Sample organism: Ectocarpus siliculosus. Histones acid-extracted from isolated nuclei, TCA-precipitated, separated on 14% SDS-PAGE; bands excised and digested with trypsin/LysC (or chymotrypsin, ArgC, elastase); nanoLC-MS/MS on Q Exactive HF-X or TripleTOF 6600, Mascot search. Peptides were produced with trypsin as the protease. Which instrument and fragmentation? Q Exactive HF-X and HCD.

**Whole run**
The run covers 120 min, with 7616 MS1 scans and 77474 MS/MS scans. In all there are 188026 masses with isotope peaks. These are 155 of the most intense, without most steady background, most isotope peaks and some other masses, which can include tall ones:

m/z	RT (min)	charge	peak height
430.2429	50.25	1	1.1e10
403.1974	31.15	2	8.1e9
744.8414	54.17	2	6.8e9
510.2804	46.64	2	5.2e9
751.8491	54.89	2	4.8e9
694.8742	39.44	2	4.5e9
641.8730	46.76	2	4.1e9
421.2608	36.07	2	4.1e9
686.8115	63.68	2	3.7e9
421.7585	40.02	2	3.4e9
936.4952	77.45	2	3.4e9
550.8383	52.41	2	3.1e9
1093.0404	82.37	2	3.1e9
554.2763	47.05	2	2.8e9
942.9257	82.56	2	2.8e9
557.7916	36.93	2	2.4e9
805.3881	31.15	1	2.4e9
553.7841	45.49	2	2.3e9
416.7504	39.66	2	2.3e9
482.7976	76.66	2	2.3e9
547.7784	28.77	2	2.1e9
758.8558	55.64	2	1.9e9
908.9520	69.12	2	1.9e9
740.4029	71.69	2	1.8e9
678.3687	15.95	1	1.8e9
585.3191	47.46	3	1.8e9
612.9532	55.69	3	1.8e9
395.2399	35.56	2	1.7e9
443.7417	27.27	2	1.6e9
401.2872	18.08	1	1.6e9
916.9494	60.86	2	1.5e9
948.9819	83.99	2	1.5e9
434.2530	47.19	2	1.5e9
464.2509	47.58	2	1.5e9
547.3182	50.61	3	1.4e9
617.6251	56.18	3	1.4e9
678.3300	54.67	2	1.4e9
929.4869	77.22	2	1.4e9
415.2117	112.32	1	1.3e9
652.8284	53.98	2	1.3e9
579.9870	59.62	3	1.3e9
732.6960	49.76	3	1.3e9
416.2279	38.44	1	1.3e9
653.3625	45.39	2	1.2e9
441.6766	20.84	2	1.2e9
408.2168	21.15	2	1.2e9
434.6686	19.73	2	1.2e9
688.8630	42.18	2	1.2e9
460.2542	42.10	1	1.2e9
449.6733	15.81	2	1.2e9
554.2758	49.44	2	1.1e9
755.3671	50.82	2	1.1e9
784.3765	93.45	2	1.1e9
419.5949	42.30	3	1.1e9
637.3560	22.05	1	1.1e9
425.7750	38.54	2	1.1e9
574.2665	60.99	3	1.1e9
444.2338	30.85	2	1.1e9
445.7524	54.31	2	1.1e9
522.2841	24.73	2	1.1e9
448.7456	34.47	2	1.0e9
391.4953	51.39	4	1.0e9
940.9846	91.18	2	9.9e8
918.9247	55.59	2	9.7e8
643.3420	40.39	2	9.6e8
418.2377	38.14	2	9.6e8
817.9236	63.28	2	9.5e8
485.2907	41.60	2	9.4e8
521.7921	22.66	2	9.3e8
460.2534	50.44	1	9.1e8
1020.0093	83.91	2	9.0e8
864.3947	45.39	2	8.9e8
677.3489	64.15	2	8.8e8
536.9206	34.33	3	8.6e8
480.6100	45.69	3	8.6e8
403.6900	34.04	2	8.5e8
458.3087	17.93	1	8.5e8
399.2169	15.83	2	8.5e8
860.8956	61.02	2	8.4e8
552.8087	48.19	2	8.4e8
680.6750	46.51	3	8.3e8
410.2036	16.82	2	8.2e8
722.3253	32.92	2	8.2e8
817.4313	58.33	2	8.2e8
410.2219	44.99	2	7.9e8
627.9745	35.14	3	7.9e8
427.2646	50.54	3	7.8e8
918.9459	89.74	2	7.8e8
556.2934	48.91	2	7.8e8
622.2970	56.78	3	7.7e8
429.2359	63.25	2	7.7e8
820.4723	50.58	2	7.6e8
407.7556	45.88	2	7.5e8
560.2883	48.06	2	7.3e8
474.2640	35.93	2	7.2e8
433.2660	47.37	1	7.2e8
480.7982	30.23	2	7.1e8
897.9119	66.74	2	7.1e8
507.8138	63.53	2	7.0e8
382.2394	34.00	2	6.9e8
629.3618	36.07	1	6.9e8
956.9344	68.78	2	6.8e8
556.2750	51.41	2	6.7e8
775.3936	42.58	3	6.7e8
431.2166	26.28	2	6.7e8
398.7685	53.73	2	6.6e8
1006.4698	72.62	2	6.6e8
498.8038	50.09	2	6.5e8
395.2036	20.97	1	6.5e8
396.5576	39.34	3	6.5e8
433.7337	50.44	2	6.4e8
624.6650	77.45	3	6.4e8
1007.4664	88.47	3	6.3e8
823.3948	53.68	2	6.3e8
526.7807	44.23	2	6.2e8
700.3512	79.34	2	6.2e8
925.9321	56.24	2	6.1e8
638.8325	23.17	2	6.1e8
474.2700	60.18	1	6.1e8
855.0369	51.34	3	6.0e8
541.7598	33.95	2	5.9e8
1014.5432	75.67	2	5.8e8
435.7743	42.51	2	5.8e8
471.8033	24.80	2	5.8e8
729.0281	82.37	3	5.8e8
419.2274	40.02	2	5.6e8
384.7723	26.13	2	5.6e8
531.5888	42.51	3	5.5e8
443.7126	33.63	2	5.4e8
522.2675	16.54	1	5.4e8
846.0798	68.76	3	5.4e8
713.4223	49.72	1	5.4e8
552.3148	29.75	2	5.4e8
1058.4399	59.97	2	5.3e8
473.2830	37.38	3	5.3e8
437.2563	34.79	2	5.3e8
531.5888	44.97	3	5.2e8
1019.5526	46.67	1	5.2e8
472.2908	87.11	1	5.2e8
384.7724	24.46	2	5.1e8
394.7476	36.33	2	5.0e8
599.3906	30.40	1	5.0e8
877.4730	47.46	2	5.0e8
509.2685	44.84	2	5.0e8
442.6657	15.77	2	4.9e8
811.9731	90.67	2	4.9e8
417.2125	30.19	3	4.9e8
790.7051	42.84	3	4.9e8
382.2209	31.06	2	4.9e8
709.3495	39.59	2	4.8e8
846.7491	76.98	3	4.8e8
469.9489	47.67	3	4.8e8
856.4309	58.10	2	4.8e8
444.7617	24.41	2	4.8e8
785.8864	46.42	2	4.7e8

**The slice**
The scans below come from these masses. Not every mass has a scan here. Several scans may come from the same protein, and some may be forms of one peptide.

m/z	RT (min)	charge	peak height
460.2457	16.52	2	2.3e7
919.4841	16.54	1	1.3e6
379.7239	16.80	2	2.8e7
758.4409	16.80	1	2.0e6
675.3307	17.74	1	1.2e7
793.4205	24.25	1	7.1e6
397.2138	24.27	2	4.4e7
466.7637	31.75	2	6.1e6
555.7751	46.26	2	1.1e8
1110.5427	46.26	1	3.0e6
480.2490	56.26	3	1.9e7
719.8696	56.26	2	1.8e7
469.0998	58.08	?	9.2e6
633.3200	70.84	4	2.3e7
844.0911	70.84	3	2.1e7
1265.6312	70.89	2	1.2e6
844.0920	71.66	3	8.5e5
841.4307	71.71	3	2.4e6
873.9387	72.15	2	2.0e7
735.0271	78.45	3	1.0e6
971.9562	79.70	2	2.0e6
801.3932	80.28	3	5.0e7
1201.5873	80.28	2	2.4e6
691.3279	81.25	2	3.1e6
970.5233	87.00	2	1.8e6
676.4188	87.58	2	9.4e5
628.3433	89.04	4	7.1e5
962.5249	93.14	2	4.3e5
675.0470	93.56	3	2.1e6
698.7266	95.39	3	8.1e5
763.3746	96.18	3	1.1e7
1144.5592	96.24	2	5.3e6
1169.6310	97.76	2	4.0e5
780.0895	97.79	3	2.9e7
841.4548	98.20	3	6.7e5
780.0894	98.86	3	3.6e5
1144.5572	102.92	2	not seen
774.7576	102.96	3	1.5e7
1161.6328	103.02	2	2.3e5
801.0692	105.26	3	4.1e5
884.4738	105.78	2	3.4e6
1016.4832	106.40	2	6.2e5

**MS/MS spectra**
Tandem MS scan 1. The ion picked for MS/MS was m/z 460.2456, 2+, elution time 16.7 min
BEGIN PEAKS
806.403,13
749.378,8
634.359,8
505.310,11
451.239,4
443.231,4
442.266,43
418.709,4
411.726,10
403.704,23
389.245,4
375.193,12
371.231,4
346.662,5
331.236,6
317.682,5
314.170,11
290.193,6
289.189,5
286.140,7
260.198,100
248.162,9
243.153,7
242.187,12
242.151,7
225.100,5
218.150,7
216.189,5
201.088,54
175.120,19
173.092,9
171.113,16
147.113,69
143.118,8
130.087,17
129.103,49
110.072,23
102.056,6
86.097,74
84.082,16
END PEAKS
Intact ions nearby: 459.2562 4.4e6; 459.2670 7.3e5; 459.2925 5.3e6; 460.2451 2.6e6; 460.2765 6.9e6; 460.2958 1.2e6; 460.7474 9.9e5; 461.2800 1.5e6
Proposed peptide: LGDETTRK
How sure: almost certain, 99%
Ions assigned:
86.097  imm(L/I)
147.113  y(1)
129.103  y(1)-H2O
403.704  y(7)^2+
130.087  y(1)-NH3
84.082  imm(K-NH3)
171.113  b(2)
806.403  y(7)
375.193  y(6)^2+
505.310  y(4)
634.359  y(5)
143.118  a(2)
749.378  y(6)
286.140  b(3)
102.056  imm(E)
317.682  y(5)^2+
451.239  p-H2O^2+

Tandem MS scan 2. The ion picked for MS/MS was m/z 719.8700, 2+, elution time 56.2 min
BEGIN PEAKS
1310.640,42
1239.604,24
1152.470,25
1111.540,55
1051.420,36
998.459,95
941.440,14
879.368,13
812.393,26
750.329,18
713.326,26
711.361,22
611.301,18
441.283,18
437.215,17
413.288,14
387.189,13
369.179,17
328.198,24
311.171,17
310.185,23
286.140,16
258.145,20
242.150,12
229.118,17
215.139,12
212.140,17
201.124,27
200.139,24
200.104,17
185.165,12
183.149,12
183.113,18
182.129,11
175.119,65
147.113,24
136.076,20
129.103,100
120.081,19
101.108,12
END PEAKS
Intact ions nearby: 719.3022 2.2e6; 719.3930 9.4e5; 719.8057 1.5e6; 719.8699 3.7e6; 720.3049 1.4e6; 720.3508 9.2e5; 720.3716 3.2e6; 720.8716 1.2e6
Proposed peptide: KAQLGEVFEFDR
How sure: almost certain, 99%
Ions assigned:
998.459  y(8)
175.119  y(1)
1111.540  y(9)
1310.640  y(11)
201.124  internal EV-CO
713.326  y(5)
812.393  y(6)
328.198  b(3)
1239.604  y(10)
200.139  b(2)
310.185  b(3)-H2O
711.361  p-NH3^2+
120.081  imm(F)
441.283  b(4)
183.113  b(2)-NH3
611.301  y(10)-H2O^2+
437.215  y(3)
229.118  internal EV
200.104  internal AQ
311.171  b(3)-NH3
286.140  internal GEV
941.440  y(7)
413.288  a(4)
242.150  internal QL
101.108  a(1)
182.129  b(2)-H2O

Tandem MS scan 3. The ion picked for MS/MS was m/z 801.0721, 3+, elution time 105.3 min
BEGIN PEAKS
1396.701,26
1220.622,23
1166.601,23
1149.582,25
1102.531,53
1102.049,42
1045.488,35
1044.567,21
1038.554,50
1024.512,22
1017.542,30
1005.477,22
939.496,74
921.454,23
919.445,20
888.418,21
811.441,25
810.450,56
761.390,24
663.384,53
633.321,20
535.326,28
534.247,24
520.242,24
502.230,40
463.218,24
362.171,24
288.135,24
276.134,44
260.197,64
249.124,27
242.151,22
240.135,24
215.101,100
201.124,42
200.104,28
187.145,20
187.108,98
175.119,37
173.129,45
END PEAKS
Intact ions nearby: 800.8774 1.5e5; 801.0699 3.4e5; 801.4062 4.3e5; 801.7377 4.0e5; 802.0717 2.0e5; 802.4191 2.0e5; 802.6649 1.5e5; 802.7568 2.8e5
Proposed peptide: DVFTGIGSEVTEQVEFGAFQKL
How sure: almost certain, 99%
Ions assigned:
215.101  b(2)
187.108  a(2)
939.496  y(8)
260.197  y(2)
810.450  y(7)
663.384  y(6)
1038.554  y(9)
173.129  internal VT-CO
276.134  internal FQ
201.124  internal VT
502.230  b(5)-H2O
535.326  y(4)
249.124  internal FT
1396.701  y(12)
1149.582  y(10)-NH3
463.218  b(4)
362.171  b(3)
520.242  b(5)
1166.601  y(10)
1005.477  b(10)
888.418  b(9)-H2O
633.321  b(6)

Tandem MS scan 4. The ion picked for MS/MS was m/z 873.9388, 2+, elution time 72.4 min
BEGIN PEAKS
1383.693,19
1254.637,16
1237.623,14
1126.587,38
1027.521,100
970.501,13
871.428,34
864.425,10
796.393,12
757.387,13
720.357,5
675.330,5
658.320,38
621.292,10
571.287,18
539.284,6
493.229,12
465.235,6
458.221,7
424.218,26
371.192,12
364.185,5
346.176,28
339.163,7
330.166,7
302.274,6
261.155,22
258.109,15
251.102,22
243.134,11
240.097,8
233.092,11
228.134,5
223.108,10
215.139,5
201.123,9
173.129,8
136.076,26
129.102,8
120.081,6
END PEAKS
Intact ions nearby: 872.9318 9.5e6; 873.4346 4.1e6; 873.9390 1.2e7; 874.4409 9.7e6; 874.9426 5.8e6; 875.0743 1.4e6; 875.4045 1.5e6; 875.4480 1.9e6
Proposed peptide: YSIEQVGVNVSFYGGK
How sure: almost certain, 99%
Ions assigned:
1027.521  y(10)
658.320  y(6)
1126.587  y(11)
871.428  y(8)
346.176  b(3)-H2O
424.218  y(4)
136.076  imm(Y)
251.102  b(2)
261.155  y(3)
1383.693  y(13)
571.287  y(5)
1254.637  y(12)
258.109  internal EQ
1237.623  y(12)-NH3
757.387  y(7)
970.501  y(9)
371.192  internal IEQ
493.229  b(4)
243.134  internal IE
233.092  b(2)-H2O
223.108  a(2)
621.292  b(5)
201.123  internal SI
240.097  internal EQ-H2O
129.102  y(1)-H2O
173.129  internal SI-CO
458.221  internal SIEQ
330.166  internal SIE
465.235  a(4)
120.081  imm(F)
720.357  b(6)
364.185  b(3)
215.139  internal IE-CO
228.134  internal QV

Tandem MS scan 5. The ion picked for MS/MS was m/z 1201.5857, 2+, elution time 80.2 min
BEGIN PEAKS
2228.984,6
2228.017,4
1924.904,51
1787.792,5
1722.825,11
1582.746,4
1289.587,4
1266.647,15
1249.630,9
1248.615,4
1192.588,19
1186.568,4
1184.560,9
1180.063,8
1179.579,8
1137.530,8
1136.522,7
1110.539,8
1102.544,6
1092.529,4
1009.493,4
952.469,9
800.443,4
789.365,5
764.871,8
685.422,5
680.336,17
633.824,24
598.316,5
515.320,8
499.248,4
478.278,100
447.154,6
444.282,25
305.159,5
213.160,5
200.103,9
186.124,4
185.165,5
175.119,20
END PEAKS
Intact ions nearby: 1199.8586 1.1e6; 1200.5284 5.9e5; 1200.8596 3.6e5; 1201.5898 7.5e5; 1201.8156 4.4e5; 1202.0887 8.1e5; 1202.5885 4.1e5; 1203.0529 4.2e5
Proposed peptide: AQLGEVFEFDRTSLESDGVFR
How sure: almost certain, 99%
Ions assigned:
478.278  y(4)
1924.904  b(17)
633.824  y(11)^2+
175.119  y(1)
1192.588  p-H2O^2+
680.336  y(6)
1266.647  y(11)
1722.825  b(15)
200.103  b(2)
952.469  y(16)^2+
1249.630  y(11)-NH3
764.871  y(13)^2+
1110.539  y(10)
1137.530  b(10) iso1
1136.522  b(10)
305.159  y(2)-NH3
1787.792  y(15)-NH3
598.316  b(6)
499.248  b(5)
2228.017  b(20)
1248.615  y(11)-H2O
1009.493  y(9)
1092.529  y(10)-H2O

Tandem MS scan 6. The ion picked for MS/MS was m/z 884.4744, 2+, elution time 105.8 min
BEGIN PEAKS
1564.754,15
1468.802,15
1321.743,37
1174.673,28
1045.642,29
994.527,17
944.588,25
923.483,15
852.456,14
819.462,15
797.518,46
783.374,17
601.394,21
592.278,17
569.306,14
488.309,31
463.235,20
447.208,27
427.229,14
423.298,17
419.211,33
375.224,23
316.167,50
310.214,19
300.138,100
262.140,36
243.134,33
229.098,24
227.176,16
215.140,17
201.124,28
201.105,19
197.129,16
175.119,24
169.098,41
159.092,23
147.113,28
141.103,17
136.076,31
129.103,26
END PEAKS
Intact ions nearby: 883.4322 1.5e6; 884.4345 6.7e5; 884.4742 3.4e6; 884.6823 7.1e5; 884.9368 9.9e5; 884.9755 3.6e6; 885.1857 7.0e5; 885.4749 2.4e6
Proposed peptide: MPAFFETFPVILIDK
How sure: almost certain, 99%
Ions assigned:
300.138  b(3)
316.167  internal PAF
797.518  y(7)
169.098  internal PA
1321.743  y(11)
262.140  y(2)
419.211  a(4)
488.309  y(4)
1045.642  y(9)
1174.673  y(10)
147.113  y(1)
447.208  b(4)
129.103  y(1)-H2O
944.588  y(8)
229.098  b(2)
375.224  y(3)
601.394  y(5)
463.235  internal PAFF
310.214  internal PVI
201.105  a(2)
141.103  internal PA-CO
423.298  internal PVIL
592.278  internal PAFFE
197.129  internal PV
227.176  internal IL
1468.802  y(12)

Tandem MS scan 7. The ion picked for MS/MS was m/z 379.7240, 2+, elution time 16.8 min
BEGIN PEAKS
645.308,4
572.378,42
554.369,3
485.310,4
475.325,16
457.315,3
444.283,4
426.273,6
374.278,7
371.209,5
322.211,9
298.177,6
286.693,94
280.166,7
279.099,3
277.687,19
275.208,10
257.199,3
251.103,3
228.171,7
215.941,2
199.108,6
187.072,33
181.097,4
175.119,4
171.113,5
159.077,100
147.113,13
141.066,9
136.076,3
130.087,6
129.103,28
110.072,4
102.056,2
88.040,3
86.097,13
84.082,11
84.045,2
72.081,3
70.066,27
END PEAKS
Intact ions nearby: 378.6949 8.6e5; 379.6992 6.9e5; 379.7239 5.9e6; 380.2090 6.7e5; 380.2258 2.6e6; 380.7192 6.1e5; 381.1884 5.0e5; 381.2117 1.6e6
Proposed peptide: DAPTVKK
How sure: almost certain, 98%
Ions assigned:
159.077  a(2)
286.693  y(5)^2+
572.378  y(5)
187.072  b(2)
129.103  y(1)-H2O
70.066  imm(P)
277.687  y(5)-H2O^2+
475.325  y(4)
147.113  y(1)
84.082  imm(K-NH3)
275.208  y(2)
322.211  y(6)^2+
228.171  internal VK
280.166  internal PTV-H2O
374.278  y(3)
426.273  internal PTVK
298.177  internal PTV
199.108  internal PT
130.087  y(1)-NH3
171.113  internal PT-CO
371.209  p-NH3^2+
181.097  internal PT-H2O
554.369  y(5)-H2O
88.040  a(1)
257.199  y(2)-H2O
72.081  imm(V)
457.315  y(4)-H2O

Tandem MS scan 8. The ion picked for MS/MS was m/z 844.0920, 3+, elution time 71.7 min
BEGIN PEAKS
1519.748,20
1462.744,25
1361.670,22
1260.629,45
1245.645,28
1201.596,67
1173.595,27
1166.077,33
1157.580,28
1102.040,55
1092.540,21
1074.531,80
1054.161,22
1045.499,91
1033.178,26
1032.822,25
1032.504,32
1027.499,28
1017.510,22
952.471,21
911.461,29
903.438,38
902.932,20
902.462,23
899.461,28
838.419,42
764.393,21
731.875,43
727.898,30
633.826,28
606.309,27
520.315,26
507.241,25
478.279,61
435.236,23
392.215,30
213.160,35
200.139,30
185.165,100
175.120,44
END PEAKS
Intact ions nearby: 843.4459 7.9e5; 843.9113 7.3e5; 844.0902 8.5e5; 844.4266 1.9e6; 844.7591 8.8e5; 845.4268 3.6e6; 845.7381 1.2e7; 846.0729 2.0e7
Compared with scan 5, the neutral mass is about 128.10 Da heavier. Recurring here: that scan's y(1), y(4), y(11)^2+ and y(16)^2+.
Proposed peptide: KAQLGEVFEFDRTSLESDGVFR
How sure: highly likely, 90%
Ions assigned:
1045.499  y(18)^2+
1201.596  y(21)^2+
478.279  y(4)
1102.040  y(19)^2+
175.120  y(1)
838.419  p-NH3^3+
903.438  y(15)^2+ iso1
1166.077  y(20)^2+
200.139  b(2)
633.826  y(11)^2+
1092.540  y(10)-H2O
952.471  y(16)^2+
902.932  y(15)^2+

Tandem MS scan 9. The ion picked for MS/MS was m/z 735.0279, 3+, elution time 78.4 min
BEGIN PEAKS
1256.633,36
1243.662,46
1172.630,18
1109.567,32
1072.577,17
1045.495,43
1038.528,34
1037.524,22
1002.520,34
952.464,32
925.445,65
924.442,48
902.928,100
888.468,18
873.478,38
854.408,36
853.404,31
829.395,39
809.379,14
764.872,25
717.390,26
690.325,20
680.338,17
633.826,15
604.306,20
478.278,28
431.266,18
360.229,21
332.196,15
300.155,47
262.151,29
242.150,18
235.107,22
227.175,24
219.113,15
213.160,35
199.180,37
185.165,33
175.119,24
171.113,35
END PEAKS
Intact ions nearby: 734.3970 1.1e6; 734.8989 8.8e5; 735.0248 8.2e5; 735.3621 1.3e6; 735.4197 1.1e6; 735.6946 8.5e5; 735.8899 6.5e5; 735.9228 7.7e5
Relative to scan 5, this peptide measures about 199.09 Da lighter. Recurring here: scan 5's y(1), y(4), y(6), y(11)^2+, y(13)^2+ and y(16)^2+. Shifted by that mass: that scan's b(5) to 300.155 (b(3) here).
Proposed peptide: LGEVFEFDRTSLESDGVFR
How sure: almost certain, 99%
Ions assigned:
902.928  y(15)^2+
300.155  b(3)
1045.495  y(18)^2+
829.395  y(14)^2+
171.113  b(2)
952.464  y(16)^2+
478.278  y(4)
764.872  y(13)^2+
175.119  y(1)
680.338  y(6)
633.826  y(11)^2+
809.379  y(7)

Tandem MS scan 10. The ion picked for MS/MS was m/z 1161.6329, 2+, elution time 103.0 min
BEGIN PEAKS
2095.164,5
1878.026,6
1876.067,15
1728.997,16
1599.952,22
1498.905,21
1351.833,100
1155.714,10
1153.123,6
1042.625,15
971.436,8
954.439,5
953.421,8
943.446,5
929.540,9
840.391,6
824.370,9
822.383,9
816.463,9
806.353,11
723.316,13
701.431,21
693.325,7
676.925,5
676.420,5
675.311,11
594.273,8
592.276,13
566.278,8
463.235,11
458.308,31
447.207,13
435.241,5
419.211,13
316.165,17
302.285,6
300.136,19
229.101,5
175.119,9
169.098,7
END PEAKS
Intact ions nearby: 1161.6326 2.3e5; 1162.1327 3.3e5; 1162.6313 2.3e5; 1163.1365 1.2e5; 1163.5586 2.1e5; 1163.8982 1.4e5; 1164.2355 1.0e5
Against scan 6, the neutral mass is about 554.32 Da heavier. Shared peaks include that scan's b(2), b(3) and b(4). Moved by the same mass: that scan's y(1) to 701.431 (y(6) here), y(2) to 816.463 (y(7) here), y(3) to 929.540 (y(8) here), y(4) to 1042.625 (y(9) here), y(5) to 1155.714 (y(10) here).
Proposed peptide: MPAFFETFPVILIDKDGIIR
How sure: almost certain, 99%
Ions assigned:
1351.833  y(12)
458.308  y(4)
1599.952  y(14)
1498.905  y(13)
701.431  y(6)
300.136  b(3)
316.165  internal PAF
1728.997  y(15)
1042.625  y(9)
1876.067  y(16)
447.207  b(4)
419.211  a(4)
723.316  b(6)
592.276  internal PAFFE
463.235  internal PAFF
806.353  b(7)-H2O
1155.714  y(10)
816.463  y(7)
175.119  y(1)
824.370  b(7)
929.540  y(8)
971.436  b(8)
566.278  a(5)
594.273  b(5)
953.421  b(8)-H2O
693.325  internal PAFFET
169.098  internal PA
1153.123  p-NH3^2+
676.925  y(12)^2+ iso1
229.101  b(2)
676.420  y(12)^2+
943.446  a(8)

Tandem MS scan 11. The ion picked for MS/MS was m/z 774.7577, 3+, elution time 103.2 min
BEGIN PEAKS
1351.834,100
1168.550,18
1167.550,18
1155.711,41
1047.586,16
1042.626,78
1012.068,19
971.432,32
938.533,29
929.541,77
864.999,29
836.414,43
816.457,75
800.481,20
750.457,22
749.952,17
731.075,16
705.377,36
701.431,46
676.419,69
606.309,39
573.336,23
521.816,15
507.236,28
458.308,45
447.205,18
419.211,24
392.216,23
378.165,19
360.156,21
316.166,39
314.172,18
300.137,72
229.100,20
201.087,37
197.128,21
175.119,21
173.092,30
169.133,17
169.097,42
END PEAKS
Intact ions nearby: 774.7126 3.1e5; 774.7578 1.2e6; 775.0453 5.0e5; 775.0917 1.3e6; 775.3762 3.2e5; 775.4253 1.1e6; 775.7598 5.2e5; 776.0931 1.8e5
The same neutral mass as scan 10, in a different charge state and at about the same time. The peaks in common include that scan's y(4), y(6), y(7), y(8), y(9), y(10), y(12) and y(12)^2+.
Proposed peptide: MPAFFETFPVILIDKDGIIR
How sure: almost certain, 99%
Ions assigned:
1351.834  y(12)
1042.626  y(9)
929.541  y(8)
816.457  y(7)
300.137  b(3)
676.419  y(12)^2+
701.431  y(6)
458.308  y(4)
169.097  internal PA
1155.711  y(10)
316.166  internal PAF
971.432  b(8)
938.533  y(16)^2+
864.999  y(15)^2+
419.211  a(4)
573.336  y(5)
750.457  y(13)^2+ iso1
197.128  internal PV
175.119  y(1)
360.156  internal FET-H2O
229.100  b(2)
800.481  y(14)^2+
1012.068  y(17)^2+
378.165  internal FET
1168.550  b(10) iso1
1167.550  b(10)
447.205  b(4)
169.133  internal PV-CO
749.952  y(13)^2+
1047.586  y(18)^2+
731.075  y(19)^3+
521.816  y(9)^2+
Likely co-fragmented peptide: EALMTTVHAMTATQMVVDGTSK/3 at m/z 774.71, with b(2) 201.087, b(3) 314.172, y(4) 392.216, y(6) 606.309, y(7) 705.377, y(8) 836.414

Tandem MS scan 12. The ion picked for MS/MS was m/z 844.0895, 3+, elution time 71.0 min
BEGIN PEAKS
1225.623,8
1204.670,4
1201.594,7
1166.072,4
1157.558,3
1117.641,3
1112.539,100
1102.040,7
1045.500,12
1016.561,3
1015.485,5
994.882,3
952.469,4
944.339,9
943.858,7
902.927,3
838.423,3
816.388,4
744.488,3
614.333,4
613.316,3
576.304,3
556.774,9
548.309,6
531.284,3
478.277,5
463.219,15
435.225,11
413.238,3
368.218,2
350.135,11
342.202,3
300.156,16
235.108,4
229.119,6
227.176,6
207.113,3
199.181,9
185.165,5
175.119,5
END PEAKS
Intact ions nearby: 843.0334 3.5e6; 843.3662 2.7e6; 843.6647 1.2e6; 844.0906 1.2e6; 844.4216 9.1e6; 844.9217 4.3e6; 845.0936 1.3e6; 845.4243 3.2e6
Same precursor as scan 8. Shared peaks include scan 8's y(1), y(4), y(15)^2+, y(16)^2+, y(18)^2+, y(19)^2+, y(20)^2+ and y(21)^2+.
Proposed peptide: KAQLGEVFEFDRTSLESDGVFR
How sure: highly likely, 90%
Ions assigned:
1045.500  y(18)^2+
1102.040  y(19)^2+
1201.594  y(21)^2+
175.119  y(1)
478.277  y(4)
1166.072  y(20)^2+
952.469  y(16)^2+
838.423  p-NH3^3+
1157.558  y(20)-NH3^2+
902.927  y(15)^2+

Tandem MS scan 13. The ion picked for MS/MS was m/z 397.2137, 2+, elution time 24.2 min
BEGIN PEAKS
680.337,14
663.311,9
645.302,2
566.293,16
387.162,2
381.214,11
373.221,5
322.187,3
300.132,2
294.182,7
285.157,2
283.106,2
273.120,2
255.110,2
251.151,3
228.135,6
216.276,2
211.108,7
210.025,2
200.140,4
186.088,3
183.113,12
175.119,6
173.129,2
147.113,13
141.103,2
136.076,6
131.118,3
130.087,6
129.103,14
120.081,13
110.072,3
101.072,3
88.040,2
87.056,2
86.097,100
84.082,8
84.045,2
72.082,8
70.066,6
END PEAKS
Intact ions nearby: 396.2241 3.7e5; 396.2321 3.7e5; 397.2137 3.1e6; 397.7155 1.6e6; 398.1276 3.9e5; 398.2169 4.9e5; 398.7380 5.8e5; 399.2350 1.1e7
Proposed peptide: LNGQSFK
How sure: almost certain, 99%
Ions assigned:
86.097  imm(L/I)
566.293  y(5)
129.103  y(1)-H2O
680.337  y(6)
120.081  imm(F)
147.113  y(1)
381.214  y(3)
663.311  y(6)-NH3
84.082  imm(K-NH3)
211.108  b(2)-NH3
294.182  y(2)
130.087  y(1)-NH3
228.135  b(2)
200.140  a(2)
101.072  imm(Q)
186.088  internal GQ
285.157  b(3)
84.045  imm(Q-NH3)
273.120  internal GQS
387.162  internal NGQS
87.056  imm(N)
255.110  internal GQS-H2O
300.132  internal NGQ

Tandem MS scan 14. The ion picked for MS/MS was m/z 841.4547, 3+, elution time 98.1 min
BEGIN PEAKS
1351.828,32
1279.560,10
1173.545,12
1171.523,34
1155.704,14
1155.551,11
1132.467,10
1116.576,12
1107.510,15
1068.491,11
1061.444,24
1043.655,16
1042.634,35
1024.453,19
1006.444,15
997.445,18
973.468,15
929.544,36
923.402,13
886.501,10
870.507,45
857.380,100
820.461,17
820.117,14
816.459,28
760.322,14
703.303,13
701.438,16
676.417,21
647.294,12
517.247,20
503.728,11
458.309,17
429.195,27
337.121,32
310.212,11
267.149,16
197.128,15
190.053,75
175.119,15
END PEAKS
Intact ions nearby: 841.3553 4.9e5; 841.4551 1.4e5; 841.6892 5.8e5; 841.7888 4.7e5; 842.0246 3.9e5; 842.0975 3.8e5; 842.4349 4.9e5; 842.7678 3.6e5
Compared with scan 11, this peptide measures about 200.09 Da heavier. Shared peaks include that scan's y(4), y(6), y(7), y(8), y(9), y(10), y(12) and y(12)^2+. Moved by the same mass: scan 11's b(2) to 429.195 (b(3) here), b(4) to 647.294 (b(5) here), b(8) to 1171.523 (b(9) here).
Proposed peptide: (+27.99)-RM(+15.99)PAFFETFPVILIDKDGIIR
How sure: more likely than not, 65%
Alternative assignments: (+27.99)-RMP(+15.99)AFFETFPVILIDKDGIIR (less likely, 5%)
Ions assigned under the best match:
929.544  y(8)
1042.634  y(9)
1171.523  b(9)
1351.828  y(12)
816.459  y(7)
429.195  b(3)
676.417  y(12)^2+
1024.453  b(8)
458.309  y(4)
701.438  y(6)
175.119  y(1)
1006.444  b(8)-H2O
1155.704  y(10)
820.117  p-CH4SO^3+
923.402  b(7)
647.294  b(5)
503.728  b(8)-H2O^2+
310.212  internal PVI

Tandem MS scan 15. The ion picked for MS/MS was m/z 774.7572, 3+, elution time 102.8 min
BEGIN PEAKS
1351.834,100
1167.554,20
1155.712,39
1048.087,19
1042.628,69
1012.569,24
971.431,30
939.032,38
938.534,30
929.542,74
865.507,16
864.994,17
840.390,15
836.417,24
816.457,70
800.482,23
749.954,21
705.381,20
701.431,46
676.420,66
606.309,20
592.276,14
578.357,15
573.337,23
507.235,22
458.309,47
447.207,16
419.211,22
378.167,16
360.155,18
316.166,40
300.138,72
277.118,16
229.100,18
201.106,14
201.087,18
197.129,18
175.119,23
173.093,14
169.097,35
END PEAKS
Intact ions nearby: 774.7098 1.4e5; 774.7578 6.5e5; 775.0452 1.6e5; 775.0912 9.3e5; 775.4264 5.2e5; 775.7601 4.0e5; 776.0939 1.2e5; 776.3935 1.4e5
The same neutral mass as scan 10, in a different charge state and at about the same time. The peaks in common include scan 10's y(4), y(6), y(7), y(8), y(9), y(10), y(12) and y(12)^2+.
Proposed peptide: MPAFFETFPVILIDKDGIIR
How sure: almost certain, 99%
Ions assigned:
1351.834  y(12)
929.542  y(8)
300.138  b(3)
816.457  y(7)
1042.628  y(9)
676.420  y(12)^2+
458.309  y(4)
701.431  y(6)
316.166  internal PAF
1155.712  y(10)
939.032  y(16)^2+ iso1
169.097  internal PA
971.431  b(8)
938.534  y(16)^2+
800.482  y(14)^2+
573.337  y(5)
175.119  y(1)
419.211  a(4)
749.954  y(13)^2+
1167.554  b(10)
197.129  internal PV
229.100  b(2)
360.155  internal FET-H2O
864.994  y(15)^2+
277.118  internal FE
378.167  internal FET
447.207  b(4)
578.357  y(10)^2+
592.276  internal PAFFE
201.106  a(2)

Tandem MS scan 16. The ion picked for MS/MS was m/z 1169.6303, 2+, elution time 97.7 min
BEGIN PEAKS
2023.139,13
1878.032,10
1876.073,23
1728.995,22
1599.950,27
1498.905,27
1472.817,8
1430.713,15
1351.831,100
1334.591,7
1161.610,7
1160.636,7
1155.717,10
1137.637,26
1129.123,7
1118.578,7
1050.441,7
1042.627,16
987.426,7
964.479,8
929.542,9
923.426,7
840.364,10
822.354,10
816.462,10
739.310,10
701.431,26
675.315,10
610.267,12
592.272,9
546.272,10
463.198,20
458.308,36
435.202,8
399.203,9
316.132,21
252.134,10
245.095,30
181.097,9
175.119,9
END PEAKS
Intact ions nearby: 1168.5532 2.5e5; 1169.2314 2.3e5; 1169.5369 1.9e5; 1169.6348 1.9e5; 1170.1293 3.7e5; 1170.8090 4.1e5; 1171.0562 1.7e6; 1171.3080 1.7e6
Against scan 11, the neutral mass is about 15.99 Da heavier. The peaks in common include scan 11's y(1), y(4), y(6), y(7), y(8), y(9), y(10) and y(12). Shifted by that mass: scan 11's b(2) to 245.095, b(3) to 316.132, b(4) to 463.198, b(8) to 987.426.
Proposed peptide: M(+15.99)PAFFETFPVILIDKDGIIR
How sure: almost certain, 99%
Ions assigned:
1351.831  y(12)
458.308  y(4)
245.095  b(2)
1599.950  y(14)
1498.905  y(13)
701.431  y(6)
1137.637  p-CH4SO^2+
1876.073  y(16)
1728.995  y(15)
316.132  b(3)
463.198  b(4)
1042.627  y(9)
2023.139  y(17)
610.267  b(5)
840.364  b(7)
252.134  b(3)-CH4SO
816.462  y(7)
675.315  b(6)-CH4SO
546.272  b(5)-CH4SO
1155.717  y(10)
739.310  b(6)
822.354  b(7)-H2O
929.542  y(8)
175.119  y(1)
399.203  b(4)-CH4SO
181.097  b(2)-CH4SO
923.426  b(8)-CH4SO
1160.636  p-H2O^2+
987.426  b(8)

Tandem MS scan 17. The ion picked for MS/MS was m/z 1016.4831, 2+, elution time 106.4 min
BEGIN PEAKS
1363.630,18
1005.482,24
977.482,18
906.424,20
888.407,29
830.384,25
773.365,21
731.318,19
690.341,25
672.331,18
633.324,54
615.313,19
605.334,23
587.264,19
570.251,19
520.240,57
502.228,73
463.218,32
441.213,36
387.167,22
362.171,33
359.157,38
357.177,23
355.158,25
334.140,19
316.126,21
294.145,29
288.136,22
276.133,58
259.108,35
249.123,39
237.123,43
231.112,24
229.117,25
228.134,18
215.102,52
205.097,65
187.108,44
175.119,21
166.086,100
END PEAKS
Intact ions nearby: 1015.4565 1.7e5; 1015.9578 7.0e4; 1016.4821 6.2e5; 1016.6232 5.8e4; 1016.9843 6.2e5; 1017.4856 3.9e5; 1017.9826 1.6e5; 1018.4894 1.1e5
Against scan 3, the neutral mass is about 369.24 Da lighter. Recurring here: that scan's b(2), b(3), b(4), b(5), b(6) and b(10). Moved by the same mass: that scan's y(4) to 166.086 (y(1) here), y(6) to 294.145 (y(3) here), y(7) to 441.213 (y(4) here), y(8) to 570.251 (y(5) here).
Proposed peptide: DVFTGIGSEVTEQVEFGAF
How sure: almost certain, 99%
Ions assigned:
166.086  y(1)
502.228  b(5)-H2O
205.097  internal FG
276.133  y(3)-H2O
520.240  b(5)
633.324  b(6)
215.102  b(2)
187.108  a(2)
237.123  y(2)
249.123  internal FT
359.157  internal TEQ
441.213  y(4)
362.171  b(3)
463.218  b(4)
888.407  b(9)-H2O
294.145  y(3)
229.117  internal EV
690.341  b(7)
1005.482  b(10)
231.112  internal FT-H2O
357.177  internal EQV
906.424  b(9)
334.140  internal EFG
570.251  y(5)
615.313  b(6)-H2O
1363.630  b(13)
228.134  internal QV
672.331  b(7)-H2O

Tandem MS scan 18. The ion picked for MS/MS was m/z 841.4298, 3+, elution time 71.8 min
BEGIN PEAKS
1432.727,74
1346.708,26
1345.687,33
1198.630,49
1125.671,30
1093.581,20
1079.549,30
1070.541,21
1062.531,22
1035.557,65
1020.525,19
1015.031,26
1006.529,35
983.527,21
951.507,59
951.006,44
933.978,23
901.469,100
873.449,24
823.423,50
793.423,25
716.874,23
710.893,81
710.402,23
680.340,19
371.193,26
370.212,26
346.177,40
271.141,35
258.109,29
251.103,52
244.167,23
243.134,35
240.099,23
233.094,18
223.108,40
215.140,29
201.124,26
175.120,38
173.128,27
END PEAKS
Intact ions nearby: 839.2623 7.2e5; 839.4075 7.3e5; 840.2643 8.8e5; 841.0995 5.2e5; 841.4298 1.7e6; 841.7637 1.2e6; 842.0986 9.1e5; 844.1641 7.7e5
Proposed peptide: YSIEQVGVNVSFYGGKLNGQSFK as its M+1 isotope
How sure: almost certain, 99%
Ions assigned:
901.469  y(17)^2+
1432.727  y(13)
1035.557  y(10)
951.507  y(18)^2+ iso1
251.103  b(2)
823.423  y(15)^2+
1198.630  y(11)
951.006  y(18)^2+
346.177  b(3)-H2O
223.108  a(2)
243.134  internal IE
271.141  internal GVN
1006.529  y(19)-NH3^2+
1345.687  y(12)
1079.549  y(20)^2+
215.140  internal IE-CO
258.109  internal EQ
173.128  internal SI-CO
201.124  internal SI
370.212  internal VGVN
1015.031  y(19)^2+
371.193  internal IEQ
793.423  y(7)
240.099  internal EQ-H2O
716.874  y(13)^2+
1062.531  b(20)-NH3^2+
1070.541  y(20)-H2O^2+
680.340  y(6)
233.094  b(2)-H2O

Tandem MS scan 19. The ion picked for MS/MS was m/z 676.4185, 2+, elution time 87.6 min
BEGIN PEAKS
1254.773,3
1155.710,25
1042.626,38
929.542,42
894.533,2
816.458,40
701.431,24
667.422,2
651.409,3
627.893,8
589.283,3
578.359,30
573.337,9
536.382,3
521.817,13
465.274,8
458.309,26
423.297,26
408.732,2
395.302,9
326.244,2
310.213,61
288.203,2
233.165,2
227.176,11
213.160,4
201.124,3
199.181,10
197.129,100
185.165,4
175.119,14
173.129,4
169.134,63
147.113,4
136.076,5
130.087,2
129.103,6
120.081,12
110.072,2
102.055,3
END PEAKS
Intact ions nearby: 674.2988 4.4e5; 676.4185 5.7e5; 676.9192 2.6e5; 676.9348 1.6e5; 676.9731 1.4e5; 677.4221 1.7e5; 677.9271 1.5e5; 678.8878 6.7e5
Relative to scan 15, the neutral mass is about 970.43 Da lighter. Shared peaks include that scan's y(4), y(5), y(6), y(7), y(8), y(9), y(10) and y(10)^2+. Shifted by that mass: scan 15's b(10) to 197.129 (b(2) here).
Proposed peptide: PVILIDKDGIIR
How sure: almost certain, 99%
Ions assigned:
197.129  b(2)
169.134  a(2)
310.213  b(3)
929.542  y(8)
816.458  y(7)
1042.626  y(9)
578.359  y(10)^2+
458.309  y(4)
423.297  b(4)
1155.710  y(10)
701.431  y(6)
175.119  y(1)
521.817  y(9)^2+
227.176  internal IL
199.181  internal IL-CO
395.302  a(4)
573.337  y(5)
465.274  y(8)^2+
627.893  y(11)^2+
213.160  internal VI
185.165  internal VI-CO
1254.773  y(11)
536.382  b(5)
651.409  b(6)
288.203  y(2)
408.732  y(7)^2+
894.533  b(8)
326.244  internal VIL

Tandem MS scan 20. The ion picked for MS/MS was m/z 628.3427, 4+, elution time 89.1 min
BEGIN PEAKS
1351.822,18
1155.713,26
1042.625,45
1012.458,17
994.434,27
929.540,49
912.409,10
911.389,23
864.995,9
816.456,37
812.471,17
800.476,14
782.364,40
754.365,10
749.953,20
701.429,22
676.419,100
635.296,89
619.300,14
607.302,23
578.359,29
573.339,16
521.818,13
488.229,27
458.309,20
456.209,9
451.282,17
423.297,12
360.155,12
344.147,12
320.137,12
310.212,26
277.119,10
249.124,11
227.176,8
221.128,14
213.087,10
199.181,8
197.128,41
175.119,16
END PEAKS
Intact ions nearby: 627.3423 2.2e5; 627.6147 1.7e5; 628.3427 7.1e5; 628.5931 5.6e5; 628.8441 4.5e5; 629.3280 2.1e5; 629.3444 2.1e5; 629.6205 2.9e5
Compared with scan 11, the neutral mass is about 188.09 Da heavier. Recurring here: scan 11's y(9), y(9)^2+, y(10), y(12), y(12)^2+, y(13)^2+, y(14)^2+ and y(15)^2+. Moved by the same mass: scan 11's b(3) to 488.229 (b(4) here), b(4) to 635.296 (b(5) here).
Proposed peptide: RM(+31.99)PAFFETFPVILIDKDGIIR
How sure: highly likely, 85%
Ions assigned:
676.419  y(12)^2+
635.296  b(5)
929.540  y(8)
1042.625  y(9)
197.128  internal PV
782.364  b(6)
816.456  y(7)
578.359  y(10)^2+
488.229  b(4)
1155.713  y(10)
310.212  internal PVI
607.302  a(5)
701.429  y(6)
458.309  y(4)
749.953  y(13)^2+
1351.822  y(12)
1012.458  b(8)
451.282  y(12)^3+
573.339  y(5)
175.119  y(1)
221.128  internal TF-CO
800.476  y(14)^2+
521.818  y(9)^2+
320.137  b(2)
423.297  internal PVIL
249.124  internal TF
277.119  internal FE
754.365  a(6)
864.995  y(15)^2+
456.209  b(7)^2+
199.181  internal IL-CO
227.176  internal IL

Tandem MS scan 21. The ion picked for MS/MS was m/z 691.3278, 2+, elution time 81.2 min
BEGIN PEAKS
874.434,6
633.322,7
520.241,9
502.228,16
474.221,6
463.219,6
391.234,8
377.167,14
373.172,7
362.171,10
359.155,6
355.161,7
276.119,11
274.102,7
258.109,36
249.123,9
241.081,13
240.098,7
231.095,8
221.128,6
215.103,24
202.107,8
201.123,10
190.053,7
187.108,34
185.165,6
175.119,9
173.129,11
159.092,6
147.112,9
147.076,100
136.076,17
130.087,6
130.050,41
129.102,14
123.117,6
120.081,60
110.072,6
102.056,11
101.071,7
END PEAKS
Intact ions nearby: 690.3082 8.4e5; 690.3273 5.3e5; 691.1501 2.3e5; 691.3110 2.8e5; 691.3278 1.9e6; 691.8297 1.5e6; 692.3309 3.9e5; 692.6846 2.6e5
Against scan 17, the neutral mass is about 650.31 Da lighter. Shared peaks include that scan's b(2), b(3), b(4), b(5) and b(6).
Proposed peptide: DVFTGIGSEVTEQ
How sure: almost certain, 99%
Ions assigned:
147.076  y(1)
120.081  imm(F)
130.050  y(1)-NH3
258.109  y(2)-H2O
187.108  a(2)
215.103  b(2)
502.228  b(5)-H2O
377.167  y(3)
173.129  internal VT-CO
276.119  y(2)
102.056  imm(E)
362.171  b(3)
201.123  internal VT
249.123  internal FT
520.241  b(5)
101.071  imm(Q)
633.322  b(6)
274.102  internal GSE
373.172  internal GSEV
463.219  b(4)
221.128  internal FT-CO
359.155  y(3)-H2O

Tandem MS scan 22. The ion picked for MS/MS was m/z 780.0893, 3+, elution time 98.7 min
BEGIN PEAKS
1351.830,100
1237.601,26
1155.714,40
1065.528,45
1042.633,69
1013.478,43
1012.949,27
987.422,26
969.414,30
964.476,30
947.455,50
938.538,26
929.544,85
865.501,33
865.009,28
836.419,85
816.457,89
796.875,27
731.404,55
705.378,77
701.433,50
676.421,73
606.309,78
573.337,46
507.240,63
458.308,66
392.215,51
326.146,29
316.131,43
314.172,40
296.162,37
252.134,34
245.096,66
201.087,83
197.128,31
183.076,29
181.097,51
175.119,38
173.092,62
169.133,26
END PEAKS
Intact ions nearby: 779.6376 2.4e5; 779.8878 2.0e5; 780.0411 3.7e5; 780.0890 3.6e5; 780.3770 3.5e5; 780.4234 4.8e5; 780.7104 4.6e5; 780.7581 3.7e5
The same neutral mass as scan 16, at another charge. The peaks in common include that scan's y(1), y(4), y(6), y(7), y(8), y(9), y(10) and y(12).
Proposed peptide: M(+15.99)PAFFETFPVILIDKDGIIR
How sure: almost certain, 99%
Ions assigned:
1351.830  y(12)
816.457  y(7)
929.544  y(8)
676.421  y(12)^2+
1042.633  y(9)
245.096  b(2)
458.308  y(4)
181.097  b(2)-CH4SO
701.433  y(6)
573.337  y(5)
316.131  b(3)
1155.714  y(10)
175.119  y(1)
252.134  b(3)-CH4SO
197.128  internal PV
969.414  b(8)-H2O
865.009  y(15)^2+
938.538  y(16)^2+
169.133  internal PV-CO
987.422  b(8)
Likely co-fragmented peptide: EALMTTVHAM(+15.99)TATQMVVDGTSK/3 at m/z 780.04, with b(2) 201.087, b(3) 314.172, y(4) 392.215, y(5) 507.240, y(6) 606.309, y(7) 705.378, y(8) 836.419, y(9) 964.476, y(10) 1065.528

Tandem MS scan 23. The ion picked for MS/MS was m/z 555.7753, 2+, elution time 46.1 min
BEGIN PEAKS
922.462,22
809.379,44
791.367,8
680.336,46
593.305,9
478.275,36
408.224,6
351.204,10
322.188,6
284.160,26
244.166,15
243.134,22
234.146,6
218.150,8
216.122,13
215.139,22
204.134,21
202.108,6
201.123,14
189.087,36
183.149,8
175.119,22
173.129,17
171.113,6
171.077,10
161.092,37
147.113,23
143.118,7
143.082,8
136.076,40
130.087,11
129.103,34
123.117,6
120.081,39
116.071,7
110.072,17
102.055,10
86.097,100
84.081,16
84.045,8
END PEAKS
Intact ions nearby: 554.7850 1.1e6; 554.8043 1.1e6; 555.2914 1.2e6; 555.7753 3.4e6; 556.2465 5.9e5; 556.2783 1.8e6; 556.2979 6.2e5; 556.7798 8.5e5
Relative to scan 9, the neutral mass is about 1092.53 Da lighter. The peaks in common include scan 9's y(1), y(4), y(6) and y(7).
Proposed peptide: TSLESDGVFR
How sure: almost certain, 99%
Ions assigned:
86.097  imm(L/I)
680.336  y(6)
809.379  y(7)
120.081  imm(F)
161.092  a(2)
189.087  b(2)
478.275  y(4)
284.160  b(3)-H2O
175.119  y(1)
215.139  internal LE-CO
243.134  internal LE
922.462  y(8)
173.129  internal SL-CO
201.123  internal SL
171.077  b(2)-H2O
102.055  imm(E)
593.305  y(5)
791.367  y(7)-H2O
84.045  imm(E-H2O)
322.188  y(2)

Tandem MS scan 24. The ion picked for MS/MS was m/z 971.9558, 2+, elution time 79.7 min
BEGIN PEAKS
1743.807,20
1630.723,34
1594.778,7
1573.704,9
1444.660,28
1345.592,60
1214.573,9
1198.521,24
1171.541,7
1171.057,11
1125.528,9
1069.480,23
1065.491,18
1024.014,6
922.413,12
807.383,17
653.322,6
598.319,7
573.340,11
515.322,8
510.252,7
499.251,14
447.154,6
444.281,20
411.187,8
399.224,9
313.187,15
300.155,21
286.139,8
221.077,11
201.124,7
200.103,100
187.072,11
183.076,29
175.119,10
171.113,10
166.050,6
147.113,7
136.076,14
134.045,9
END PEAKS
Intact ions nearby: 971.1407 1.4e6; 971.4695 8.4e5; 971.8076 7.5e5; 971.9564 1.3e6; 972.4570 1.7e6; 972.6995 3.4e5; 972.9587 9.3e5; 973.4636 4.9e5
Compared with scan 5, the neutral mass is about 459.26 Da lighter. Recurring here: that scan's b(2), b(5) and b(6). Shifted by that mass: that scan's y(6) to 221.077 (y(2) here), y(11) to 807.383 (y(7) here).
Proposed peptide: AQLGEVFEFDRTSLESD
How sure: almost certain, 99%
Ions assigned:
200.103  b(2)
1345.592  y(11)
1630.723  y(14)
183.076  b(2)-NH3
1444.660  y(12)
1198.521  y(10)
1069.480  y(9)
300.155  internal LGE
1743.807  y(15)
807.383  y(7)
313.187  b(3)
499.251  b(5)
922.413  y(8)
221.077  y(2)
187.072  internal GE
171.113  internal LG
399.224  internal LGEV
134.045  y(1)
1573.704  y(13)
286.139  internal GEV
598.319  b(6)
201.124  internal SL

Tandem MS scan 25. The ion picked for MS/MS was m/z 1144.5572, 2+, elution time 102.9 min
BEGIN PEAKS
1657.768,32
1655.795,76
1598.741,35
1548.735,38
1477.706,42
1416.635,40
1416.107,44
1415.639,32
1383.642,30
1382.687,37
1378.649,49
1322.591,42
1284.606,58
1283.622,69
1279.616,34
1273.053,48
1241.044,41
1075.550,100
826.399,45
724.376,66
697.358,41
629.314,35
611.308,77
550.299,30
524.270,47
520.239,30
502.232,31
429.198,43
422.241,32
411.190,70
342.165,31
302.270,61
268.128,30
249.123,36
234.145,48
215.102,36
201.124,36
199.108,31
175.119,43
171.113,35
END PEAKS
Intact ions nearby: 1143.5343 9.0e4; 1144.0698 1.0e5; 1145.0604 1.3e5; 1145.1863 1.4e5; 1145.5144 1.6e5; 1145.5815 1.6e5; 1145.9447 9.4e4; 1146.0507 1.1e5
Relative to scan 3, this peptide measures about 113.09 Da lighter. The peaks in common include scan 3's b(2) and b(5). Shifted by that mass: that scan's y(4) to 422.241 (y(3) here), y(6) to 550.299 (y(5) here), y(7) to 697.358 (y(6) here), y(8) to 826.399 (y(7) here), y(12) to 1283.622 (y(11) here).
Proposed peptide: DVFTGIGSEVTEQVEFGAFQK
How sure: almost certain, 99%
Ions assigned:
1655.795  y(15)
1283.622  y(11)
826.399  y(7)
697.358  y(6)
1382.687  y(12)
215.102  b(2)
1598.741  y(14)
422.241  y(3)
502.232  b(5)-H2O
520.239  b(5)
550.299  y(5)

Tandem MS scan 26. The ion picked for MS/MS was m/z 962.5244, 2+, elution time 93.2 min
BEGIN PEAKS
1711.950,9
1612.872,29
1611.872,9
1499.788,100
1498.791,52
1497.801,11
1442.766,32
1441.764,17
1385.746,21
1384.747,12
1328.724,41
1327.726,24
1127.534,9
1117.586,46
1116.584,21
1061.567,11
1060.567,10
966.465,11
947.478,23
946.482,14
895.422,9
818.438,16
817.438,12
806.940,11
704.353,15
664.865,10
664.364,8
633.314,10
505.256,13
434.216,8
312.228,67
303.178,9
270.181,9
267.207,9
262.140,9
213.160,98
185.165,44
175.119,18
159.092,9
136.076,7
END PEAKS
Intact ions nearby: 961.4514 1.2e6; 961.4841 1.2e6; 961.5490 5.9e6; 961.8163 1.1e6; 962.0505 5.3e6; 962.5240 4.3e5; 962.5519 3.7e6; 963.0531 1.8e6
Proposed peptide: RMPAFFETFPVILIDK
How sure: about even, 60%
Ions assigned:
1127.534  b(9)
262.140  y(2)
Likely co-fragmented peptide: LVVIGGGPIGLELAQAMQR/2 at m/z 961.55, with y(1) 175.119, b(2) 213.160, y(2) 303.178, b(3) 312.228, y(3) 434.216, y(4) 505.256, y(5) 633.314, y(6) 704.353, y(7) 817.438, y(8) 946.482, y(10) 1116.584

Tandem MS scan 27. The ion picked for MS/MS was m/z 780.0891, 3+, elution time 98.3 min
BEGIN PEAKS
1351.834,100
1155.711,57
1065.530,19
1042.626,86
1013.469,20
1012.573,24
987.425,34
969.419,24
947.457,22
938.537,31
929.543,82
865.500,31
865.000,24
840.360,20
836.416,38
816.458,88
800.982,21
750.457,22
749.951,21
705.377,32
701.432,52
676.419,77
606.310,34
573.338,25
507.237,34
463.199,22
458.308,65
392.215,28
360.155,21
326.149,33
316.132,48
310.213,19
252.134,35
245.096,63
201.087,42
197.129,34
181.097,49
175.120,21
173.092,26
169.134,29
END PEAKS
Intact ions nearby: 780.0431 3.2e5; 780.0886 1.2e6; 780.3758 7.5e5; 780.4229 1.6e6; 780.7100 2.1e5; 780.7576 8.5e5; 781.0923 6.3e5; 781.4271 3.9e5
The same neutral mass as scan 16, at another charge. Shared peaks include that scan's y(1), y(4), y(6), y(7), y(8), y(9), y(10) and y(12).
Proposed peptide: M(+15.99)PAFFETFPVILIDKDGIIR
How sure: almost certain, 99%
Ions assigned:
1351.834  y(12)
816.458  y(7)
1042.626  y(9)
929.543  y(8)
676.419  y(12)^2+
458.308  y(4)
245.096  b(2)
1155.711  y(10)
701.432  y(6)
181.097  b(2)-CH4SO
316.132  b(3)
252.134  b(3)-CH4SO
197.129  internal PV
987.425  b(8)
938.537  y(16)^2+
865.500  y(15)^2+ iso1
169.134  internal PV-CO
573.338  y(5)
865.000  y(15)^2+
969.419  b(8)-H2O
463.199  b(4)
750.457  y(13)^2+ iso1
175.120  y(1)
749.951  y(13)^2+
840.360  b(7)
310.213  internal PVI
Likely co-fragmented peptide: EALMTTVHAM(+15.99)TATQMVVDGTSK/3 at m/z 780.04, with b(2) 201.087, y(4) 392.215, y(6) 606.310, y(7) 705.377, y(8) 836.416, y(10) 1065.530

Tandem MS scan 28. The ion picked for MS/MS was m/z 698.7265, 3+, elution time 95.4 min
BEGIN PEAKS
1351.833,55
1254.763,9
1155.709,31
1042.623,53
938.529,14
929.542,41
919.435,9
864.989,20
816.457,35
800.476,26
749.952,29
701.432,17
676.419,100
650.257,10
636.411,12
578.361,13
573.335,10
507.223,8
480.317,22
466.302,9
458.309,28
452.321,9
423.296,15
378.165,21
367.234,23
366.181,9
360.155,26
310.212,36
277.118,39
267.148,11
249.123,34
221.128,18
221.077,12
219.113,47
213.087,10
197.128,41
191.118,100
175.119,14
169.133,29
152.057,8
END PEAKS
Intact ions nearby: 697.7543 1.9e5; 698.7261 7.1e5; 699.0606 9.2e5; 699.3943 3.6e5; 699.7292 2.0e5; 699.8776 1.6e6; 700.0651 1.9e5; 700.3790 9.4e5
Compared with scan 15, this peptide measures about 228.09 Da lighter. The peaks in common include that scan's y(9), y(10), y(10)^2+, y(12), y(12)^2+, y(13)^2+, y(14)^2+ and y(16)^2+. Moved by the same mass: that scan's b(4) to 219.113 (b(2) here).
Proposed peptide: AFFETFPVILIDKDGIIR
How sure: almost certain, 99%
Ions assigned:
191.118  a(2)
676.419  y(12)^2+
1351.833  y(12)
1042.623  y(9)
219.113  b(2)
929.542  y(8)
197.128  internal PV
277.118  internal FE
310.212  internal PVI
816.457  y(7)
249.123  internal TF
1155.709  y(10)
749.952  y(13)^2+
169.133  internal PV-CO
458.309  y(4)
360.155  internal FET-H2O
800.476  y(14)^2+
378.165  internal FET
221.128  internal TF-CO
701.432  y(6)
423.296  internal PVIL
175.119  y(1)
938.529  y(16)^2+
578.361  y(10)^2+
573.335  y(5)
366.181  b(3)

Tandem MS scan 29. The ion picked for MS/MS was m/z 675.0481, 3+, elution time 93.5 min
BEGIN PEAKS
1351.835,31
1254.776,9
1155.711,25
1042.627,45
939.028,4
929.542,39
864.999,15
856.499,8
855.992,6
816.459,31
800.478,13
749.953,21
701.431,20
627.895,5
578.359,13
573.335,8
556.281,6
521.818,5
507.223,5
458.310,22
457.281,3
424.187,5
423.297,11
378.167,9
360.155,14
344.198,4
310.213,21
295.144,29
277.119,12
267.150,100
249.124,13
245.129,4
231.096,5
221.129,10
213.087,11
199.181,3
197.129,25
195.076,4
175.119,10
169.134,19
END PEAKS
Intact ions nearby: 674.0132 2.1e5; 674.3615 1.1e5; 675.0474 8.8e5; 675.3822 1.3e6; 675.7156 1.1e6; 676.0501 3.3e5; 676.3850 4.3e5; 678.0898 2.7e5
Against scan 28, the neutral mass is about 71.04 Da lighter. The peaks in common include that scan's y(7), y(8), y(9), y(10), y(10)^2+, y(12), y(13)^2+ and y(14)^2+. Moved by the same mass: that scan's b(3) to 295.144 (b(2) here).
Proposed peptide: FFETFPVILIDKDGIIR
How sure: almost certain, 99%
Ions assigned:
267.150  a(2)
1042.627  y(9)
929.542  y(8)
1351.835  y(12)
816.459  y(7)
295.144  b(2)
197.129  internal PV
1155.711  y(10)
458.310  y(4)
310.213  internal PVI
749.953  y(13)^2+
701.431  y(6)
169.134  internal PV-CO
864.999  y(15)^2+
360.155  internal FET-H2O
578.359  y(10)^2+
800.478  y(14)^2+
249.124  internal TF
277.119  internal FE
213.087  internal ET-H2O
423.297  internal PVIL
175.119  y(1)
221.129  internal TF-CO
378.167  internal FET
1254.776  y(11)
856.499  y(15)-H2O^2+ iso1
573.335  y(5)
855.992  y(15)-H2O^2+
521.818  y(9)^2+
507.223  b(4)-H2O
627.895  y(11)^2+
231.096  internal ET
424.187  b(3)
344.198  internal FPV
245.129  internal FP
457.281  internal FPVI

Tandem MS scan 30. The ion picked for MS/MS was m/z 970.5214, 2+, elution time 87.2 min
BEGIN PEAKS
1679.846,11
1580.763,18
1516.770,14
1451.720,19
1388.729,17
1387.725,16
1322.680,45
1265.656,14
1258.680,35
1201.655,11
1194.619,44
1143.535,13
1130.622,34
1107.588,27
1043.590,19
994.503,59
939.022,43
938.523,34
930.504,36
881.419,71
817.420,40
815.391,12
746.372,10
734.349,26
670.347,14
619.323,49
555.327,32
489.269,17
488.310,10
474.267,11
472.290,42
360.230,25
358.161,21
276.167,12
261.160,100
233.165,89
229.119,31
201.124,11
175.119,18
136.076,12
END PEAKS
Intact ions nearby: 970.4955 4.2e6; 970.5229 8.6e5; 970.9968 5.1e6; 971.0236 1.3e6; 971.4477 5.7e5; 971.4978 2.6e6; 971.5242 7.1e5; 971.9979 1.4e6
Proposed peptide: AADDPPPKRVFQEILDK as its M+1 isotope
How sure: less likely, 30%
Alternative assignments: RM(+15.99)PAFFETFPVILIDK (less likely, 30%)
Ions assigned under the best match:
1322.680  b(12)
1194.619  b(11)
1130.622  y(9)-NH3
1451.720  b(13)
488.310  y(4)
Likely co-fragmented peptide: FIVEEGASLIFDM(+15.99)PVTR/2 at m/z 970.50, with y(1) 175.119, b(2) 261.160, y(2) 276.167, b(3) 360.230, y(4) 472.290, b(4) 489.269, y(5) 619.323, y(6) 734.349, b(7) 746.372, y(7) 881.419, y(8) 994.503, y(9) 1107.588, y(11) 1265.656, y(14) 1580.763

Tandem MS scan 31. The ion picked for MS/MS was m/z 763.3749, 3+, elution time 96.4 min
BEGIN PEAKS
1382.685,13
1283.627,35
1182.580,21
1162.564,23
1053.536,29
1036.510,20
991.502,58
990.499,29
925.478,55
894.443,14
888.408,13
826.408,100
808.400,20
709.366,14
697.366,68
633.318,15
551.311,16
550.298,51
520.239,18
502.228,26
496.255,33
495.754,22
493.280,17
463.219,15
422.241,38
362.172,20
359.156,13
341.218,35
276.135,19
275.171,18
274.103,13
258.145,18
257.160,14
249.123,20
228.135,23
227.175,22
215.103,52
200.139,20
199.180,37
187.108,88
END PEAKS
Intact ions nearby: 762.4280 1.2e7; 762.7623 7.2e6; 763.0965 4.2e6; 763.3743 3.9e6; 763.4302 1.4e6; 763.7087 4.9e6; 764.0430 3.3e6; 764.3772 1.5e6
Same neutral mass as scan 25, in a different charge state, but 7 min earlier. Shared peaks include scan 25's b(2), b(5), y(3), y(5), y(6), y(7), y(11) and y(12).
Proposed peptide: DVFTGIGSEVTEQVEFGAFQK
How sure: almost certain, 99%
Ions assigned:
826.408  y(7)
187.108  a(2)
697.366  y(6)
925.478  y(8)
215.103  b(2)
550.298  y(5)
422.241  y(3)
1283.627  y(11)
1053.536  y(9)
502.228  b(5)-H2O
228.135  internal QV
1182.580  y(10)
249.123  internal FT
200.139  internal QV-CO
808.400  y(7)-H2O
1036.510  y(9)-NH3
362.172  b(3)
276.135  internal FQ
275.171  y(2)
258.145  y(2)-NH3
520.239  b(5)
493.280  y(4)
633.318  b(6)
463.219  b(4)
257.160  y(2)-H2O
888.408  b(9)-H2O
359.156  internal TEQ
274.103  internal GSE
1382.685  y(12)

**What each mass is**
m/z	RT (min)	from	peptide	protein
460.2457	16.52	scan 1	LGDETTRK	psbB
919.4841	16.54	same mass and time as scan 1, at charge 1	LGDETTRK	psbB
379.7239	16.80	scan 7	DAPTVKK	psbB
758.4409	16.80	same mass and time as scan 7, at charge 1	DAPTVKK	psbB
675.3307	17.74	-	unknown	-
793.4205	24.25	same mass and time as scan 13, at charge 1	LNGQSFK	psbB
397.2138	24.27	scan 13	LNGQSFK	psbB
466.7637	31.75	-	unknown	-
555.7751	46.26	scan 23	TSLESDGVFR	psbB
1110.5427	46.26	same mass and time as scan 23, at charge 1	TSLESDGVFR	psbB
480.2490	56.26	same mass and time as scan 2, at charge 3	KAQLGEVFEFDR	psbB
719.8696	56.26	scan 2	KAQLGEVFEFDR	psbB
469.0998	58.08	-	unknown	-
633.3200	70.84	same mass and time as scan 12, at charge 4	KAQLGEVFEFDRTSLESDGVFR	psbB
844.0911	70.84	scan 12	KAQLGEVFEFDRTSLESDGVFR	psbB
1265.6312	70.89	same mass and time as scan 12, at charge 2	KAQLGEVFEFDRTSLESDGVFR	psbB
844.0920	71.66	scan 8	KAQLGEVFEFDRTSLESDGVFR	psbB
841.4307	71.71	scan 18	YSIEQVGVNVSFYGGKLNGQSFK as its M+1 isotope	psbB
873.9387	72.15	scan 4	YSIEQVGVNVSFYGGK	psbB
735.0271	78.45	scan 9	LGEVFEFDRTSLESDGVFR	psbB
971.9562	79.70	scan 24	AQLGEVFEFDRTSLESD	psbB
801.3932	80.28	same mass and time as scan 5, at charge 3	AQLGEVFEFDRTSLESDGVFR	psbB
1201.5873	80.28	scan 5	AQLGEVFEFDRTSLESDGVFR	psbB
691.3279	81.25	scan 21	DVFTGIGSEVTEQ	psbB
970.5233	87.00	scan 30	AADDPPPKRVFQEILDK as its M+1 isotope (only a guess)	-
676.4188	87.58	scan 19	PVILIDKDGIIR	psbB
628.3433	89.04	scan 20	RM(+31.99)PAFFETFPVILIDKDGIIR	psbB
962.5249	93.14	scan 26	RMPAFFETFPVILIDK (uncertain)	psbB, if the peptide is right
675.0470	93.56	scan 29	FFETFPVILIDKDGIIR	psbB
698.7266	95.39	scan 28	AFFETFPVILIDKDGIIR	psbB
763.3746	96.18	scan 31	DVFTGIGSEVTEQVEFGAFQK	psbB
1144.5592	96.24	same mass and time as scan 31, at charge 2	DVFTGIGSEVTEQVEFGAFQK	psbB
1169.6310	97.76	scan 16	M(+15.99)PAFFETFPVILIDKDGIIR	psbB
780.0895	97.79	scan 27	M(+15.99)PAFFETFPVILIDKDGIIR	psbB
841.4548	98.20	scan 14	(+27.99)-RM(+15.99)PAFFETFPVILIDKDGIIR (uncertain)	psbB, if the peptide is right
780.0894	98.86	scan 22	M(+15.99)PAFFETFPVILIDKDGIIR	psbB
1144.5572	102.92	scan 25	DVFTGIGSEVTEQVEFGAFQK	psbB
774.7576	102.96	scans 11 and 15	MPAFFETFPVILIDKDGIIR	psbB
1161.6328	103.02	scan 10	MPAFFETFPVILIDKDGIIR	psbB
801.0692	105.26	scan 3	DVFTGIGSEVTEQVEFGAFQKL	psbB
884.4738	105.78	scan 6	MPAFFETFPVILIDK	psbB
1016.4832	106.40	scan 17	DVFTGIGSEVTEQVEFGAF	psbB

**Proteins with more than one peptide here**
- Scans 1, 2, 3, 4, 5, 6, 7, 8, 9, 10, 11, 12, 13, 15, 16, 17, 18, 19, 20, 21, 22, 23, 24, 25, 27, 28, 29 and 31: 21 peptides of Photosystem II CP47 reaction center protein (psbB, D1J718). These scans cover residues 359-379, 391-420, 424-445 and 478-506 of its 510 residues. Scans 14 and 26 may belong here too.